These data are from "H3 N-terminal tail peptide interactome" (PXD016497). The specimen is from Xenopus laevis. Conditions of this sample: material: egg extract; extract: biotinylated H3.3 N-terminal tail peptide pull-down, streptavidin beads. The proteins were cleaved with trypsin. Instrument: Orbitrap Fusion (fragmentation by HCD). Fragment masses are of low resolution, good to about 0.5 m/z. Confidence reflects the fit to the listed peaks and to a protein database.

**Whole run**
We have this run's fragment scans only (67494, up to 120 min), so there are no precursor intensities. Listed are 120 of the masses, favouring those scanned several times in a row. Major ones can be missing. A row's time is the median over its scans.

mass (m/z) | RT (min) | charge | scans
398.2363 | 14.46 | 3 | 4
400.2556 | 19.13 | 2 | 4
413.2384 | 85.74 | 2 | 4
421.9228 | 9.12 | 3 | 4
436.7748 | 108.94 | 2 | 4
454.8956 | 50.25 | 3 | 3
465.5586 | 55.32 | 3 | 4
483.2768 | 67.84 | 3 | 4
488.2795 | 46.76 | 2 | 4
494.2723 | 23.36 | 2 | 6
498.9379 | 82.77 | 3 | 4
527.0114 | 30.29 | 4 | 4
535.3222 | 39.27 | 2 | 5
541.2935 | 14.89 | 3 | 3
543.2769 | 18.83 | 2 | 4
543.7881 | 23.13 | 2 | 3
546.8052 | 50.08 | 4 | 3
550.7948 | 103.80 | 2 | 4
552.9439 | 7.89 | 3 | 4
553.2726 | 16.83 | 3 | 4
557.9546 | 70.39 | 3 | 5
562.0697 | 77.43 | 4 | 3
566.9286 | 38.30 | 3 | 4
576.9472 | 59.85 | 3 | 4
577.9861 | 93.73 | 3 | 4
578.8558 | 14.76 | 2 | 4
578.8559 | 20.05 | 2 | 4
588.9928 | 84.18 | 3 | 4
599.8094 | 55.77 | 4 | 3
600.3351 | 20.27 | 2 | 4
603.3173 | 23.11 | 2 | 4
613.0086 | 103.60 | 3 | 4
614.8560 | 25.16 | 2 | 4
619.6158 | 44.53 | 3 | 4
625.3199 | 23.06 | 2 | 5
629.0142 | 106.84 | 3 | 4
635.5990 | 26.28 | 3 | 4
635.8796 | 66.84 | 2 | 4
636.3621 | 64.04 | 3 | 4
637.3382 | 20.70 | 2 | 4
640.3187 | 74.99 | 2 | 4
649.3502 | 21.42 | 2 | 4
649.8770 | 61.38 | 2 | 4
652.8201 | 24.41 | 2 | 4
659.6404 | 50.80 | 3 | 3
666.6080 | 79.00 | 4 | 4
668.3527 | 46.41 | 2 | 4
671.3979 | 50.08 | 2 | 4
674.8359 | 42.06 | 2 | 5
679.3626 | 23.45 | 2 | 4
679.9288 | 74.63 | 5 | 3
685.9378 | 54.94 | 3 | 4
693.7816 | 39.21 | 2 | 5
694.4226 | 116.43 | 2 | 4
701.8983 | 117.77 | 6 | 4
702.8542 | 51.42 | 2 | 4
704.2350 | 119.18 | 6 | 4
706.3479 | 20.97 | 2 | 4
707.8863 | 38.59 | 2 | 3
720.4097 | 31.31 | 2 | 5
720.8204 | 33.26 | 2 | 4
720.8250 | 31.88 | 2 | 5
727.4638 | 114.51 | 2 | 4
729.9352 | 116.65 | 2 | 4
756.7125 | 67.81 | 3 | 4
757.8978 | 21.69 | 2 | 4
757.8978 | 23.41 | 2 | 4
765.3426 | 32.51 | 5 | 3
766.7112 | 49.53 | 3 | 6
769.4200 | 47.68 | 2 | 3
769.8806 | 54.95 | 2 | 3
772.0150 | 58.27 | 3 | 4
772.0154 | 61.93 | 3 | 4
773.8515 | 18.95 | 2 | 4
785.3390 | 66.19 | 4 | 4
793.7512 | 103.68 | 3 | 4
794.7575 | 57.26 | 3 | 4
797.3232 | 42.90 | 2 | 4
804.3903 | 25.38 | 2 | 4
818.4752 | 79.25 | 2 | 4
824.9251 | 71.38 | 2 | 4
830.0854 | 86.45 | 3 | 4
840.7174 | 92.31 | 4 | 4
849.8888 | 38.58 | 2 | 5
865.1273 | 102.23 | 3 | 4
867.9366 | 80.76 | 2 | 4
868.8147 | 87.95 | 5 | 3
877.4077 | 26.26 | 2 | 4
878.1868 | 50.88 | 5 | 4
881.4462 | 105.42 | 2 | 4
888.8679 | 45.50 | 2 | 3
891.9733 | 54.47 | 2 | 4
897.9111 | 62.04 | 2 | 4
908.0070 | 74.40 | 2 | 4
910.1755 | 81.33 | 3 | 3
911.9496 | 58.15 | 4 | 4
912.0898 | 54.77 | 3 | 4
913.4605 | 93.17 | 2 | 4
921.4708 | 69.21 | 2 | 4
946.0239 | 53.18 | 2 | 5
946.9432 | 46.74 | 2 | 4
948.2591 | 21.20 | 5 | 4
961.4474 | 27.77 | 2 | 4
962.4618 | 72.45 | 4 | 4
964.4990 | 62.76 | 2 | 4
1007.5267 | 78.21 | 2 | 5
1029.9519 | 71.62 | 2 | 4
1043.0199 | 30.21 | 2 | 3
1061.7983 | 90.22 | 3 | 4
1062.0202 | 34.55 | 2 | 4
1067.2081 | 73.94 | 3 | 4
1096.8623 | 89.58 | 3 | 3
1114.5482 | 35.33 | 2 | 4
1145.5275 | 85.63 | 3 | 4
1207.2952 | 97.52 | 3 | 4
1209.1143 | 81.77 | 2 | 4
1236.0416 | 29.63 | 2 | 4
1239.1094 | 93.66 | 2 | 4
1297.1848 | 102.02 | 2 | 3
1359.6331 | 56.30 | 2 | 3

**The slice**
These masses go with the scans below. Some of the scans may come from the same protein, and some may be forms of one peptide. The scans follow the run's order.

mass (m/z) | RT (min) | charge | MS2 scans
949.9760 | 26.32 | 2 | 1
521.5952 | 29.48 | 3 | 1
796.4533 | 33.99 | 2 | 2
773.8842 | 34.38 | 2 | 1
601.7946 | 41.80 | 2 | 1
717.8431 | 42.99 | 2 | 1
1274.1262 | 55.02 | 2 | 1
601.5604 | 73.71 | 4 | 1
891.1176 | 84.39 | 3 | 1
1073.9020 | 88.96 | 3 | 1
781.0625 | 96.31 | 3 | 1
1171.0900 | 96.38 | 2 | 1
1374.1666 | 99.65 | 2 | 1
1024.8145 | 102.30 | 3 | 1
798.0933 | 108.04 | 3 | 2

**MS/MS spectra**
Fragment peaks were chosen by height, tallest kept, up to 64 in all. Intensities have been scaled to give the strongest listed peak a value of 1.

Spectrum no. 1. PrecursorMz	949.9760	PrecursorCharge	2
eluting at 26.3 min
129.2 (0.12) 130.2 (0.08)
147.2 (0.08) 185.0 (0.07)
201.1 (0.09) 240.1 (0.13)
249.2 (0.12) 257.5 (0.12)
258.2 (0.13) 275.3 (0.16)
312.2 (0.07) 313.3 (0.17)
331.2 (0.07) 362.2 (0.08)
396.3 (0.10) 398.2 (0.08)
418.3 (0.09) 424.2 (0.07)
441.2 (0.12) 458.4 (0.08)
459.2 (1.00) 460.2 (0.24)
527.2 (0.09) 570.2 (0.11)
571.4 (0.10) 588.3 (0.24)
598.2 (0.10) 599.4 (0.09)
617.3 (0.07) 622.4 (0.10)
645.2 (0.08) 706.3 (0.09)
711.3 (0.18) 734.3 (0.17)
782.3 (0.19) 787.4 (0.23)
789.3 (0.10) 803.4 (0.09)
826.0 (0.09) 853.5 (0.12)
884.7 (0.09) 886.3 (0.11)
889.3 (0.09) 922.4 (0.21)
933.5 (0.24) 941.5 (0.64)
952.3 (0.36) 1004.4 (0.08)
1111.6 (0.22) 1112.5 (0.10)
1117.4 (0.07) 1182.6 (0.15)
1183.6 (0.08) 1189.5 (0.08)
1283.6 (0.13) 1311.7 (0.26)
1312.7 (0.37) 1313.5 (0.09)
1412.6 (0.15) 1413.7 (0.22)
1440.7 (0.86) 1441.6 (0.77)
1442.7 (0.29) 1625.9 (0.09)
Fragment assignments:
  129.2 a1 or y1-H2O
  147.2 y1
  258.2 y2-NH3
  275.3 y2
  362.2 y3
  398.2 b3
  441.2 y4-H2O
  459.2 y4
  460.2 y4 isotope
  527.2 b4
  570.2 y5-H2O or a5
  588.3 y5
  598.2 b5
  711.3 b6
  782.3 b7
  853.5 b8
  941.5 p-H2O^2
  1111.6 b10
  1112.5 b10 isotope
  1117.4 y10
  1182.6 b11
  1183.6 b11 isotope
  1283.6 y12-H2O or a12
  1311.7 b12
  1440.7 b13
  1441.6 b13 isotope
Proposed sequence: RQLEALAAEEAEEPSQK - 99%

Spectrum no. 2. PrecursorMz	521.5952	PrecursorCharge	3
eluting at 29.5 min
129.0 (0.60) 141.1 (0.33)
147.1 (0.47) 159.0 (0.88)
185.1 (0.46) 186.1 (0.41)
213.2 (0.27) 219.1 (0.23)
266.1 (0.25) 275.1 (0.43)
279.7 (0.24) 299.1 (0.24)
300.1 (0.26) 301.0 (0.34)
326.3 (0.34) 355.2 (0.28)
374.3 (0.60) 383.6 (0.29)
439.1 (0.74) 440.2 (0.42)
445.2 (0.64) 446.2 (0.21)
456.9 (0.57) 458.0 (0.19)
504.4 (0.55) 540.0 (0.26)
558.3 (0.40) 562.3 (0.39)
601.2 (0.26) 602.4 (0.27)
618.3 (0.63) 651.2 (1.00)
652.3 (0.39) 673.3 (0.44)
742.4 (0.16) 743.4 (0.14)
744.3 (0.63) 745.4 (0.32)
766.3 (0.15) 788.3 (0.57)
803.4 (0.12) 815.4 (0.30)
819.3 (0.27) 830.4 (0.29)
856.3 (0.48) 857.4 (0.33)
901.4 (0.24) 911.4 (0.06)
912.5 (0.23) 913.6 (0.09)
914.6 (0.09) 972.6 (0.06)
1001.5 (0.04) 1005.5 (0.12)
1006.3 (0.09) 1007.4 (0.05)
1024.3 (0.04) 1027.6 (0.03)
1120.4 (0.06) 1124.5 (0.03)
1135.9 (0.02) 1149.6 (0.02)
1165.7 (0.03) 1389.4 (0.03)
Fragment assignments:
  129.0 y1-H2O
  147.1 y1
  279.7 y5^2
  326.3 b5^2
  374.3 y3
  439.1 b3
  445.2 y4
  446.2 y4 isotope
  456.9 y9^2
  558.3 y5
  651.2 b5
  652.3 b5 isotope
  673.3 y6
  744.3 y7
  745.4 y7 isotope
  815.4 y8
  819.3 b7
  912.5 y9
  913.6 y9 isotope
  1005.5 b9
  1006.3 b9 isotope
  1027.6 y10
  1124.5 y11
Proposed sequence: [Acetyl]-MHQPDPAADLAARK - 99%

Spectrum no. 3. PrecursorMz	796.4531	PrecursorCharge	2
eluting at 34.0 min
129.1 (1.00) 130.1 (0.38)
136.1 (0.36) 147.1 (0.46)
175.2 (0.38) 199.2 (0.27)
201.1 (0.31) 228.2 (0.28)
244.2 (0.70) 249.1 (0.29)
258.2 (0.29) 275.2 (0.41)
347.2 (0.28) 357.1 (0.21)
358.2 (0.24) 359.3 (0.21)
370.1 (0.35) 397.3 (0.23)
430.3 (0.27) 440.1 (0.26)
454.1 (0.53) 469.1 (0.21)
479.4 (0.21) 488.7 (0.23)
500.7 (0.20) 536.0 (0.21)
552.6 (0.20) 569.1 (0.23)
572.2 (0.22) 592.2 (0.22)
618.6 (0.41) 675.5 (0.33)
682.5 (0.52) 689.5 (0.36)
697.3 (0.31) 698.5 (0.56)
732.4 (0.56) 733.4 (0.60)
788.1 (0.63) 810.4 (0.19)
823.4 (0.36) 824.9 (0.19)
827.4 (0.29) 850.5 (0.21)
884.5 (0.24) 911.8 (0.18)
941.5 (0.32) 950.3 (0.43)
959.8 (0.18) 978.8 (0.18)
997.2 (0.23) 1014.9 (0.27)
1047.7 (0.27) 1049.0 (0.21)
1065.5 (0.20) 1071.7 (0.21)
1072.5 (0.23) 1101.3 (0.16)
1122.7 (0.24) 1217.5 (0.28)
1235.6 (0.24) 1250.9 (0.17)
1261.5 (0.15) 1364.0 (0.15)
Fragment assignments: nothing assigned
Proposed sequence: unknown

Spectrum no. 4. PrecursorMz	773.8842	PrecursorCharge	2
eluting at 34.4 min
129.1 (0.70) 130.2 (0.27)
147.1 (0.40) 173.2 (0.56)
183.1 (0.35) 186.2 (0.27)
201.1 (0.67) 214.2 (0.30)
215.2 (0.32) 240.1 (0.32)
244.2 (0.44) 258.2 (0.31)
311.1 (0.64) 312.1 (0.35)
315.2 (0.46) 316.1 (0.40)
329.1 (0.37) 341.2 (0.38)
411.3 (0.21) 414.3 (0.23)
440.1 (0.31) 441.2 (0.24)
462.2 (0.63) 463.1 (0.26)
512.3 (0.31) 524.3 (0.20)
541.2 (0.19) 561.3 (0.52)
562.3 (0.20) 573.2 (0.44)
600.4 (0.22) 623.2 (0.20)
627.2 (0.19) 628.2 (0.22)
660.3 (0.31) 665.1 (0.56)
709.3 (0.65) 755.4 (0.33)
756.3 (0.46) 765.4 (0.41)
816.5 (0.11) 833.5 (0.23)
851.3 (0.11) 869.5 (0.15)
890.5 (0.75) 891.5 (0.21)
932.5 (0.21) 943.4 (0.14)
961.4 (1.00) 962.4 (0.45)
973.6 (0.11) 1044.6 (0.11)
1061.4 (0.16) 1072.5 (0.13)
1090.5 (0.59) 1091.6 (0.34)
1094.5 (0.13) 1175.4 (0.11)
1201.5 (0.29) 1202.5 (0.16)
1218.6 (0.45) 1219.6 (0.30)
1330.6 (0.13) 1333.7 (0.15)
Fragment assignments:
  129.1 y1-H2O
  147.1 y1
  173.2 a2
  183.1 b2-H2O
  201.1 b2
  311.1 b3-H2O
  329.1 b3
  440.1 b4-NH3
  462.2 y4
  463.1 y4 isotope
  561.3 y5
  562.3 y5 isotope
  660.3 y6
  709.3 y13^2
  890.5 y8
  891.5 y8 isotope
  943.4 y9-H2O
  961.4 y9
  962.4 y9 isotope
  1072.5 y10-H2O
  1090.5 y10
  1091.6 y10 isotope
  1201.5 y11-NH3
  1202.5 y11-NH3 isotope
  1218.6 y11
  1219.6 y11 isotope
Proposed sequence: EAQQEATEVVSEVK - 99%

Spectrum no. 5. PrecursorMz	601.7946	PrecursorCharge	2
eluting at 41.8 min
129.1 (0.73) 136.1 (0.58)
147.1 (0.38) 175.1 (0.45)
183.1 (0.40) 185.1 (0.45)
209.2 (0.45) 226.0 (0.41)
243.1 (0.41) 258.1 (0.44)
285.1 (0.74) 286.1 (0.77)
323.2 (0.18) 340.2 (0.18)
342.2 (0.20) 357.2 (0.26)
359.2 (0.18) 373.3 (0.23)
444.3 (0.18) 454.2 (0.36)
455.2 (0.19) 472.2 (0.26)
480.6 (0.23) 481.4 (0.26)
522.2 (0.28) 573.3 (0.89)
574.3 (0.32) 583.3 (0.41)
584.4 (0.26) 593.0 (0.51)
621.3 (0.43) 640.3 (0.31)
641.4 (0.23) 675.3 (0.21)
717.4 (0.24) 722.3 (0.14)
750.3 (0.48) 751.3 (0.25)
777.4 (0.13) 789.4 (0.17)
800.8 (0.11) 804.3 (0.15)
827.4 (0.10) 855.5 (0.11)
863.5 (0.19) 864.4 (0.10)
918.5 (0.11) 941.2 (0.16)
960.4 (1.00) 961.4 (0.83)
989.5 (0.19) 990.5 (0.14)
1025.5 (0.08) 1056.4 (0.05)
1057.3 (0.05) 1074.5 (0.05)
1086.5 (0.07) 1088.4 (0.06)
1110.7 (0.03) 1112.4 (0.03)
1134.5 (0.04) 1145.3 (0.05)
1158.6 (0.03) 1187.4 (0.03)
Fragment assignments:
  175.1 y1
  226.0 b2-NH3
  243.1 b2
  323.2 b3-NH3
  340.2 b3
  373.3 y3-H2O
  522.2 y4
  593.0 p-H2O^2
  621.3 y5
  750.3 y6
  751.3 y6 isotope
  863.5 y7
  864.4 y7 isotope
  960.4 y8
  1056.4 y9-H2O
  1074.5 y9
Proposed sequence: QNPLEVMSER - 98%

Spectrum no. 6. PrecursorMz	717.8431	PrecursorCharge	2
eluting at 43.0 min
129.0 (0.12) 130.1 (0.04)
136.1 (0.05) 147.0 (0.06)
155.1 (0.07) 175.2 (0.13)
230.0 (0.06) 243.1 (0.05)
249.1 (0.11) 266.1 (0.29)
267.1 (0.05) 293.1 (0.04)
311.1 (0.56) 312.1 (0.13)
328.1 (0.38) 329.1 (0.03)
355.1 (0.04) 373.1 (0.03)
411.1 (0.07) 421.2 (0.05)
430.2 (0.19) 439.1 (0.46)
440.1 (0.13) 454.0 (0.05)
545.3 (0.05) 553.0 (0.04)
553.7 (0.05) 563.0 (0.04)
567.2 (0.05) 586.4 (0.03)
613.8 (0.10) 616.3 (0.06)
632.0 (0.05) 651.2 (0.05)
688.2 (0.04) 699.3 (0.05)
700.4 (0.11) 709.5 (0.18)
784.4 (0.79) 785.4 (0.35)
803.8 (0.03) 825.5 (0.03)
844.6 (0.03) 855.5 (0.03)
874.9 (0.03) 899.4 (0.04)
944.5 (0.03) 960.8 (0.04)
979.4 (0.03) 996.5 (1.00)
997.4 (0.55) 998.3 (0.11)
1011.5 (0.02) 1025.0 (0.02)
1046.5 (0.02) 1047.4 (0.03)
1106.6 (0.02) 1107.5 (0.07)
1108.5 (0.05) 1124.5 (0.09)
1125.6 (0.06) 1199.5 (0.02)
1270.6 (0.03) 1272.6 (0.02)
Compared with scan 2, the neutral mass is about 128.09 Da lighter. The peaks in common include that scan's b3 and b5. Moved by the same mass: that scan's y5 to 430.2 (y4 here), y6 to 545.3 (y5 here), y7 to 616.3 (y6 here), y9 to 784.4 (y8 here), y10 to 899.4 (y9 here).
Fragment assignments:
  175.2 y1
  293.1 b2-H2O
  311.1 b2
  411.1 a3
  421.2 b3-H2O
  430.2 y4
  439.1 b3
  440.1 b3 isotope
  545.3 y5
  616.3 y6
  651.2 b5
  784.4 y8
  785.4 y8 isotope
  899.4 y9
  979.4 y10-NH3
  996.5 y10
  997.4 y10 isotope
  1106.6 y11-H2O
  1107.5 y11-NH3
  1108.5 y11-NH3 isotope
  1124.5 y11
  1125.6 y11 isotope
Proposed sequence: [Acetyl]-MHQPDPAADLAAR - 99%

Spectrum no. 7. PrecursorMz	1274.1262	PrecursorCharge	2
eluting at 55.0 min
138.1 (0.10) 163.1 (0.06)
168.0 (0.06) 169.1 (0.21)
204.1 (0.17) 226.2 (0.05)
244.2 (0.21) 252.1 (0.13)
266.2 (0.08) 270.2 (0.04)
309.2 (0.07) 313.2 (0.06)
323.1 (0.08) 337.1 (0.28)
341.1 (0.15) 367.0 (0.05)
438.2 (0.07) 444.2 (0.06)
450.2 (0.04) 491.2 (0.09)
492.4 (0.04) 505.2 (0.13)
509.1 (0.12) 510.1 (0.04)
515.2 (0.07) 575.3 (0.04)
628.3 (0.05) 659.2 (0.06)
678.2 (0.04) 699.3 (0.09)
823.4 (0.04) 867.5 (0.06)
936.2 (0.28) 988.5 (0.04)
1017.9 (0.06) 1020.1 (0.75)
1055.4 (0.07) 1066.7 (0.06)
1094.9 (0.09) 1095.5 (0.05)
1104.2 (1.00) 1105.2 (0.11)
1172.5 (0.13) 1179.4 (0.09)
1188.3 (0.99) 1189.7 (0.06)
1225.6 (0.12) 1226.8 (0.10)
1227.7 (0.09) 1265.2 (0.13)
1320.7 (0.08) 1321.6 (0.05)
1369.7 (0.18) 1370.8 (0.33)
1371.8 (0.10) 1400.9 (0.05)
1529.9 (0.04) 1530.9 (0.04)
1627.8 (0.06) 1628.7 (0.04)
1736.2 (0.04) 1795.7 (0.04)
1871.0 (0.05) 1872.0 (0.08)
Fragment assignments:
  226.2 y2-H2O
  244.2 y2
  252.1 b3-H2O
  270.2 b3
  313.2 a4
  323.1 b4-H2O
  341.1 b4
  438.2 b5
  444.2 y4
  491.2 b6-H2O
  509.1 b6
  510.1 b6 isotope
  515.2 y5
  628.3 y6
  659.2 b8-H2O
  699.3 y7
  936.2 y17^2
  1020.1 y19^2
  1055.4 y20^2
  1094.9 y21-H2O^2
  1104.2 y21^2
  1172.5 y11
  1188.3 y23^2
  1265.2 p-H2O^2
  1400.9 y13
  1529.9 y14
  1530.9 y14 isotope
  1627.8 y15-NH3
  1628.7 y15-NH3 isotope
  1871.0 y17
Proposed sequence: ATPAPAPAPEDELDESEKALAAEPK - 99%

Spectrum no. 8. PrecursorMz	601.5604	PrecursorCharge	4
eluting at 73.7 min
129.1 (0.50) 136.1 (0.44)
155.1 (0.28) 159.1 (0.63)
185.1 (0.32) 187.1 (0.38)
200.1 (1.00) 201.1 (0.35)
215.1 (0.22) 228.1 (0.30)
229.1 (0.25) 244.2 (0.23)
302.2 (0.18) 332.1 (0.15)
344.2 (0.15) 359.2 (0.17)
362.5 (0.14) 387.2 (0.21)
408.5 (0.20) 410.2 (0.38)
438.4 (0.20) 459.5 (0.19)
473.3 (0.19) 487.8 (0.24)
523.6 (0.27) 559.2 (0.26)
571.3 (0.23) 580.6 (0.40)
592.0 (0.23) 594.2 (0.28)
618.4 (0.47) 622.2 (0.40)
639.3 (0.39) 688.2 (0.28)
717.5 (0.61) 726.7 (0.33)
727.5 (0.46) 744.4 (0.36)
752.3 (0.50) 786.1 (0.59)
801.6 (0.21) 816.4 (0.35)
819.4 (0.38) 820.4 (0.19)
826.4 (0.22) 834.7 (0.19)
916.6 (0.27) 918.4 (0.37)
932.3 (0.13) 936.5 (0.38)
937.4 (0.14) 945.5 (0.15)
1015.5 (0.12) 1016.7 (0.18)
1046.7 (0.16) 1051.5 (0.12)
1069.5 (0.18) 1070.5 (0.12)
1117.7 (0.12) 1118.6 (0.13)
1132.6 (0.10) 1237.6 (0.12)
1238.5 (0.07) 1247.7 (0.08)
Fragment assignments:
  200.1 a2
  228.1 b2
  359.2 y6^2
  473.3 y8^2
  559.2 y10^2
  618.4 y5
  688.2 y12^2
  717.5 y6
  752.3 y13^2
  816.4 y7
  945.5 y8
  1046.7 y9
  1117.7 y10
Proposed sequence: NLDVMKEAQQEATEVVSEVKR - 99%

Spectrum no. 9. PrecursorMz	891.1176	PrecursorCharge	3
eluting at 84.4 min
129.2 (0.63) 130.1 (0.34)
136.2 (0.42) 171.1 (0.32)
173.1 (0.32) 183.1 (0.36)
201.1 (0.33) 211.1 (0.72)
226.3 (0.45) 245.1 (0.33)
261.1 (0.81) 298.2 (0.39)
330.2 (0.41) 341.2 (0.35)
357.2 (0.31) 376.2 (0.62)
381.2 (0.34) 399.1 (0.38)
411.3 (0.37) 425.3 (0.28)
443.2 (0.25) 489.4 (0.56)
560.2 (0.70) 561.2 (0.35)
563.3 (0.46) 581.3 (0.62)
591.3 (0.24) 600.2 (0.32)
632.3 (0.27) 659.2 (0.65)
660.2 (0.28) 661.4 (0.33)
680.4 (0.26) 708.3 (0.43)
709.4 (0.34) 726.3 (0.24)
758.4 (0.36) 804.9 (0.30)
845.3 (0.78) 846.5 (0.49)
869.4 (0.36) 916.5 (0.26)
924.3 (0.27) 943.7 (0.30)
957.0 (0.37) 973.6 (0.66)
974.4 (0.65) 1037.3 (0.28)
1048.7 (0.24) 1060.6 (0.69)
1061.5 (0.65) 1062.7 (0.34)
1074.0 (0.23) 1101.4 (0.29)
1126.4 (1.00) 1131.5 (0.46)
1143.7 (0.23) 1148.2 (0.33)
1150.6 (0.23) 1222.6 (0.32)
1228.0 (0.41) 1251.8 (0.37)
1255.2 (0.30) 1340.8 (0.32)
Fragment assignments:
  129.2 y1-H2O
  173.1 a2
  201.1 b2
  261.1 y2
  298.2 b3
  376.2 y3
  411.3 b4
  489.4 y4
  560.2 y5
  659.2 y6
  660.2 y6 isotope
  758.4 y7
  845.3 y8
  846.5 y8 isotope
  916.5 y9
  973.6 y10
  1037.3 y21^2
  1060.6 y11
  1131.5 y12
Proposed sequence: SLPLSTPLVDGEDESASGASVVAIDNK - 99%

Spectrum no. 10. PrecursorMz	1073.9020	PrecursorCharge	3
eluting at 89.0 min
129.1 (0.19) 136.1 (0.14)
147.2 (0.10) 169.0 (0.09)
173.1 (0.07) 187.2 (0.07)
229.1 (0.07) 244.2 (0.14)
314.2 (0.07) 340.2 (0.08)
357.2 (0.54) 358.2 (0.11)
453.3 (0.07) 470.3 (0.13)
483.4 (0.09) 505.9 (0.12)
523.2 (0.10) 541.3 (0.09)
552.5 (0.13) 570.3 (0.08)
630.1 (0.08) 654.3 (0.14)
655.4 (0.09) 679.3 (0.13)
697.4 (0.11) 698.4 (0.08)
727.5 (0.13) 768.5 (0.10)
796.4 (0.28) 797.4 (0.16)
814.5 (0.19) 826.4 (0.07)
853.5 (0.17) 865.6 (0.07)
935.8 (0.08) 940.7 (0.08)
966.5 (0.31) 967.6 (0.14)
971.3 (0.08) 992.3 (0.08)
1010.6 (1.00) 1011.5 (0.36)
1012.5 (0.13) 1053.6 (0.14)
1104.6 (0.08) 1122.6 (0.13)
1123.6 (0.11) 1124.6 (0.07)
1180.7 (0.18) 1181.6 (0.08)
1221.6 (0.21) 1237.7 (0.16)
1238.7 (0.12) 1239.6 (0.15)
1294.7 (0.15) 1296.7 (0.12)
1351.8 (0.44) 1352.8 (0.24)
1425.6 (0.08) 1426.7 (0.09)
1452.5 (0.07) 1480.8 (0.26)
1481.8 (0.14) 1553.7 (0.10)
Fragment assignments:
  129.1 y1-H2O
  147.2 y1
  340.2 y3-NH3
  357.2 y3
  358.2 y3 isotope
  453.3 y4-NH3
  470.3 y4
  505.9 y10^2
  679.3 b6-H2O
  697.4 b6
  727.5 y7
  796.4 b7
  797.4 b7 isotope
  814.5 y8
  853.5 b8
  966.5 b9
  967.6 b9 isotope
  1010.6 y10
  1011.5 y10 isotope
  1053.6 b10
  1122.6 b11-H2O
  1123.6 y11
  1124.6 y11 isotope
  1180.7 y12
  1181.6 y12 isotope
  1221.6 b12-H2O
  1237.7 y13
  1238.7 y13 isotope
  1239.6 b12
  1294.7 y14
  1296.7 b13
  1351.8 y15
  1352.8 y15 isotope
  1425.6 b14
  1480.8 y16
  1481.8 y16 isotope
  1553.7 b16 or y33^2
Proposed sequence: IMEHSVVGLSSVGEGASVEGGGGLPVSGSLLPLK - 99%

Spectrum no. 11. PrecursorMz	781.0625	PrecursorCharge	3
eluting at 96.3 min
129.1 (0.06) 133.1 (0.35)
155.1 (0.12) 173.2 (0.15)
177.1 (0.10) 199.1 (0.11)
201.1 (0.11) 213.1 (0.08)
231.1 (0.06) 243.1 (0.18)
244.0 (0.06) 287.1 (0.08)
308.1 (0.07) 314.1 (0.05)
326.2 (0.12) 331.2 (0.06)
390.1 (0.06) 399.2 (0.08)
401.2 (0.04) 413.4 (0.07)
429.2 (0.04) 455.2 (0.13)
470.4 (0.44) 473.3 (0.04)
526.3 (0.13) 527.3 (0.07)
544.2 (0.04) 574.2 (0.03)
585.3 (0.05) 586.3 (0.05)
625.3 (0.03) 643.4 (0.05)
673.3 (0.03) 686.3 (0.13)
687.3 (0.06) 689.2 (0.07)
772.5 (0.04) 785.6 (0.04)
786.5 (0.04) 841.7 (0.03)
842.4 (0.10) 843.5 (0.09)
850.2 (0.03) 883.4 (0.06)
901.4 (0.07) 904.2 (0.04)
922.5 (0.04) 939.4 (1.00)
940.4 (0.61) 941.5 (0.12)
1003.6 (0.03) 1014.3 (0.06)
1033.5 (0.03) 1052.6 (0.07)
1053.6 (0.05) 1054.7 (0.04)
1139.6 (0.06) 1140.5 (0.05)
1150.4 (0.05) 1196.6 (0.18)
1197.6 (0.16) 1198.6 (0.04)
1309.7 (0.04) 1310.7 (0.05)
Fragment assignments:
  213.1 b2-H2O
  231.1 b2
  326.2 b3-H2O
  399.2 y3
  455.2 b4-H2O
  470.4 y9^2
  473.3 b4
  526.3 b5-H2O
  544.2 b5
  585.3 y5
  625.3 b6-H2O
  643.4 b6
  686.3 y6
  687.3 y6 isotope
  772.5 b7
  842.4 y8
  883.4 b8-H2O
  901.4 b8
  939.4 y9
  940.4 y9 isotope
  1014.3 b9-H2O
  1052.6 y10
  1053.6 y10 isotope
  1139.6 y11
  1140.5 y11 isotope
  1196.6 y12
  1197.6 y12 isotope
  1309.7 y13
Proposed sequence: ETIEAVEEMLGSLPGVTSVHSR - 99%

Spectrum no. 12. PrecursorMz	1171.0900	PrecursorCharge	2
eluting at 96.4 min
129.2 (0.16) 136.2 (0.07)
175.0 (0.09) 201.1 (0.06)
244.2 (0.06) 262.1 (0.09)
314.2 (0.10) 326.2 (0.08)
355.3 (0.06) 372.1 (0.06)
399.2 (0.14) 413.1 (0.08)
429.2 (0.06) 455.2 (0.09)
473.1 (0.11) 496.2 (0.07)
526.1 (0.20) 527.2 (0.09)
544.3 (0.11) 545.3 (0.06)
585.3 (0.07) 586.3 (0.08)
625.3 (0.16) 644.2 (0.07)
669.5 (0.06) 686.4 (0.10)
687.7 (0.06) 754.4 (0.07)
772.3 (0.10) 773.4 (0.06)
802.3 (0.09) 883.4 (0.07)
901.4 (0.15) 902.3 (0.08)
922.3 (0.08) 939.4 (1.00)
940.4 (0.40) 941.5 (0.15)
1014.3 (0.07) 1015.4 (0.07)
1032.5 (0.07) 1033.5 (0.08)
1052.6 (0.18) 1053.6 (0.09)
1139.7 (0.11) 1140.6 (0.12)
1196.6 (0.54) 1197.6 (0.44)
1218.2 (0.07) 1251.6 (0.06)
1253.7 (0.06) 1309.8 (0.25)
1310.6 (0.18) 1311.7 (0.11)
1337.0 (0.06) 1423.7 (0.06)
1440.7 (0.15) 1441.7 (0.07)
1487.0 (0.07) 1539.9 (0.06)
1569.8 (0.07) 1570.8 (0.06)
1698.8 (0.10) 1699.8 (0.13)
Same neutral mass as scan 11, in a different charge state and at about the same time. The peaks in common include scan 11's y3, y5, y6, y9, y10, y11, y12 and y13.
Fragment assignments:
  175.0 y1
  244.2 y2-H2O
  262.1 y2
  326.2 b3-H2O
  399.2 y3
  455.2 b4-H2O
  473.1 b4
  526.1 b5-H2O
  527.2 b5-H2O isotope
  544.3 b5
  585.3 y5
  625.3 b6-H2O
  686.4 y6
  754.4 b7-H2O
  772.3 b7
  773.4 b7 isotope
  883.4 b8-H2O
  901.4 b8
  902.3 b8 isotope
  939.4 y9
  940.4 y9 isotope
  1014.3 b9-H2O
  1032.5 b9
  1052.6 y10
  1053.6 y10 isotope
  1139.7 y11
  1196.6 y12
  1197.6 y12 isotope
  1309.8 y13
  1310.6 y13 isotope
  1423.7 y14-NH3
  1440.7 y14
  1441.7 y14 isotope
  1569.8 y15
  1570.8 y15 isotope
  1698.8 y16
  1699.8 y16 isotope
Proposed sequence: ETIEAVEEMLGSLPGVTSVHSR - 99%

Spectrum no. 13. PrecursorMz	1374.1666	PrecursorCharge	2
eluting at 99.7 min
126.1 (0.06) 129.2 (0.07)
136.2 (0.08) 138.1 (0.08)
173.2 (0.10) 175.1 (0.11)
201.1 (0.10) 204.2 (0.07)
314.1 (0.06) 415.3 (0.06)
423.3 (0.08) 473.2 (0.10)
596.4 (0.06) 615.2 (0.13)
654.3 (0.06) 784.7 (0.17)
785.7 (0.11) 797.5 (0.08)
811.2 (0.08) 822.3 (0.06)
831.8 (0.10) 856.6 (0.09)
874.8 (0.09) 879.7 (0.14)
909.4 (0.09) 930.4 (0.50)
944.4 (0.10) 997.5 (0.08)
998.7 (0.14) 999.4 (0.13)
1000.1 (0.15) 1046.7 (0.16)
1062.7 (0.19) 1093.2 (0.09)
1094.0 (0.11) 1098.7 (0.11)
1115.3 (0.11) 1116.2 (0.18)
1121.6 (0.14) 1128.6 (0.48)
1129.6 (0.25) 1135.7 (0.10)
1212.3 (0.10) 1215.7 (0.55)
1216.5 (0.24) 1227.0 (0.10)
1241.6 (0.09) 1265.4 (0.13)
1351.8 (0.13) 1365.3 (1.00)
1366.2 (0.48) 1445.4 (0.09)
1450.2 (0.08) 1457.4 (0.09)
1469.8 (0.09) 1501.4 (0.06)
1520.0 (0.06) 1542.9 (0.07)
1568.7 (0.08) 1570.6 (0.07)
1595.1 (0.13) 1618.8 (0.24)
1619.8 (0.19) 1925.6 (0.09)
Fragment assignments:
  136.2 imm. Y
  175.1 y1
  423.3 y3
  473.2 b4
  822.3 y7
  909.4 y8
  1128.6 b9
  1129.6 b9 isotope
  1215.7 y20^2
  1241.6 y11
  1618.8 y14
  1619.8 y14 isotope
Proposed sequence: NSDRQWLIDTLYAFNSGNVETFR via the M+1 peak - 90%

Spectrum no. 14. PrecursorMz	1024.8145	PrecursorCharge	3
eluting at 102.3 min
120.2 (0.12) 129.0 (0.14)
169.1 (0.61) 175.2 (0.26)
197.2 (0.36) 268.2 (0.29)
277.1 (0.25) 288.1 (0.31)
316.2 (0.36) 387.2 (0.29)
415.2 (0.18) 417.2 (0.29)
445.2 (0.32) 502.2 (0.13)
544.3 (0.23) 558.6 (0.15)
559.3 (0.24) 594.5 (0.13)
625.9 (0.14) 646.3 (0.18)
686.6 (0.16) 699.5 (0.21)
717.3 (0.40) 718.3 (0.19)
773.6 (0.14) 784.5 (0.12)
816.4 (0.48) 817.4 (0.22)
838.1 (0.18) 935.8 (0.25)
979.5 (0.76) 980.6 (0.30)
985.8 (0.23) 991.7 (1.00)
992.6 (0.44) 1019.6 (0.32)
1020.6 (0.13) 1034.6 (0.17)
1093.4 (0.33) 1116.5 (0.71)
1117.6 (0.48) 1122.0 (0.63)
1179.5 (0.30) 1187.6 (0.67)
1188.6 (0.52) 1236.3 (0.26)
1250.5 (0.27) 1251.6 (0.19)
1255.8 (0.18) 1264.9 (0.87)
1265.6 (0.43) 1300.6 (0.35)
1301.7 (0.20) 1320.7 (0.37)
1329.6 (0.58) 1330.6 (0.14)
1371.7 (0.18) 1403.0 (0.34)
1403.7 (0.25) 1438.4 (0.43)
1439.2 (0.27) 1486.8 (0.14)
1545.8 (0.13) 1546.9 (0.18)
Fragment assignments:
  120.2 imm. F
  169.1 a2
  175.2 y1
  197.2 b2
  268.2 b3
  288.1 y2
  387.2 a4
  415.2 b4
  417.2 y3
  544.3 b5
  559.3 y15^3 or y9^2
  594.5 y10^2
  625.9 b12^2
  646.3 y5
  686.6 y12^2
  699.5 b13^2
  717.3 y6
  718.3 y6 isotope
  773.6 y14^2
  816.4 y7
  817.4 y7 isotope
  838.1 y15^2
  935.8 y25^3
  979.5 y8
  980.6 y8 isotope
  991.7 y27^3
  1019.6 y18^2
  1093.4 y19^2
  1116.5 y9
  1117.6 y9 isotope
  1122.0 y20^2
  1179.5 y21^2
  1187.6 y10
  1188.6 y10 isotope
  1236.3 y22^2
  1250.5 b12
  1251.6 b12 isotope
  1255.8 y23-H2O^2
  1264.9 y23^2
  1300.6 y11
  1301.7 y11 isotope
  1329.6 y24^2
  1371.7 y12
  1403.0 y25^2
  1438.4 y26^2
  1486.8 y27^2
  1545.8 y14
Proposed sequence: VPAFEGNDGFCLFESSAIAHYVANDELR via the M+1 peak - 98%

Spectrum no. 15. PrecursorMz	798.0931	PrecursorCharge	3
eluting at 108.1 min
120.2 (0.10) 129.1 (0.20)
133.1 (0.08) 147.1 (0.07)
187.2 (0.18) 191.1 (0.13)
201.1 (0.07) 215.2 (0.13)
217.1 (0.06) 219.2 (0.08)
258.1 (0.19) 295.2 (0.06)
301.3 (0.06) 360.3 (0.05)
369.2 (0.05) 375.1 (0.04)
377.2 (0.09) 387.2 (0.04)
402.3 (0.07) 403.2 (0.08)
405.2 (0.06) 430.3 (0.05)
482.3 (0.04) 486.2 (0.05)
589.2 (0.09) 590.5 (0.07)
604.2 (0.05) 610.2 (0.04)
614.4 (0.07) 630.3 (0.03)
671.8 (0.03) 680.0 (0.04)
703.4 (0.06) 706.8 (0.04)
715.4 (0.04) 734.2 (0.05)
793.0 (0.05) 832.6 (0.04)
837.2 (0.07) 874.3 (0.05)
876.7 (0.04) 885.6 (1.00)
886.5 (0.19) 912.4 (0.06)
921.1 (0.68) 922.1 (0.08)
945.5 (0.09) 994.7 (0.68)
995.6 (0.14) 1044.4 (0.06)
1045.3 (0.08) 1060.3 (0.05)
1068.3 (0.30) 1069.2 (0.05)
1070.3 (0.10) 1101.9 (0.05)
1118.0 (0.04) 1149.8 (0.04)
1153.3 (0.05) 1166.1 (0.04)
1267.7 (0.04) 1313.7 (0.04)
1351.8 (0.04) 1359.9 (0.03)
Fragment assignments:
  120.2 imm. F
  258.1 b3
  377.2 a4
  387.2 b4-H2O
  402.3 y3
  405.2 b4
  837.2 y15^2
  885.6 y16^2
  921.1 y17^2
  994.7 y18^2
  1045.3 y9
  1068.3 y19^2
  1153.3 y21^2
Proposed sequence: SGLFFAPSLIQSVASQIEDARR - 90%

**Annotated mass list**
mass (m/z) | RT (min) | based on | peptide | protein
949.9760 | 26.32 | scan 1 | RQLEALAAEEAEEPSQK | nop56.L
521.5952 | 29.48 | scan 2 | [Acetyl]-MHQPDPAADLAARK | tsc22d1.S
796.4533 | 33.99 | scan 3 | unknown | -
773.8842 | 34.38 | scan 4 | EAQQEATEVVSEVK | nop56.L
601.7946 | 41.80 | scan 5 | QNPLEVMSER | tsc22d1.S
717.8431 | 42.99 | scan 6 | [Acetyl]-MHQPDPAADLAAR | tsc22d1.S
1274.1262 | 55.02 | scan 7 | ATPAPAPAPEDELDESEKALAAEPK | p47 (Q5XH49)
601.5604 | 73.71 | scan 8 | NLDVMKEAQQEATEVVSEVKR | nop56.L
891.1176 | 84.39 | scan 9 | SLPLSTPLVDGEDESASGASVVAIDNK | tsc22d1.S
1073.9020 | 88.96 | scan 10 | IMEHSVVGLSSVGEGASVEGGGGLPVSGSLLPLK | tsc22d1.S
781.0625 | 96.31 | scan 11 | ETIEAVEEMLGSLPGVTSVHSR | psmd13.S
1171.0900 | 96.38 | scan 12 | ETIEAVEEMLGSLPGVTSVHSR | psmd13.S
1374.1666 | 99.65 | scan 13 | NSDRQWLIDTLYAFNSGNVETFR via the M+1 peak | psmd13.S
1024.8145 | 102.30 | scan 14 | VPAFEGNDGFCLFESSAIAHYVANDELR via the M+1 peak | p47 (Q5XH49)
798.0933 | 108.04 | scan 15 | SGLFFAPSLIQSVASQIEDARR | tsc22d1.S

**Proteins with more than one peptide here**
- Scans 1, 4 and 8: 3 peptides of Nucleolar protein 56 (nop56.L, Q90W60). These scans cover residues 417-437 and 452-468 of its 532 residues.
- Scans 2, 5, 6, 9, 10 and 15: 6 peptides of TSC22 domain family protein 1 (tsc22d1.S, A0A974DJB4). These scans cover residues 1-14, 417-426 and 836-918 of its 1011 residues.
- Scans 7 and 14: 2 peptides of p47 (Q5XH49). These scans cover residues 68-95 and 261-285 of its 447 residues.
- Scans 11, 12 and 13: 2 peptides of 26S proteasome non-ATPase regulatory subunit 13 (psmd13.S, Q66IX2). These scans cover residues 135-156 and 229-251 of its 378 residues.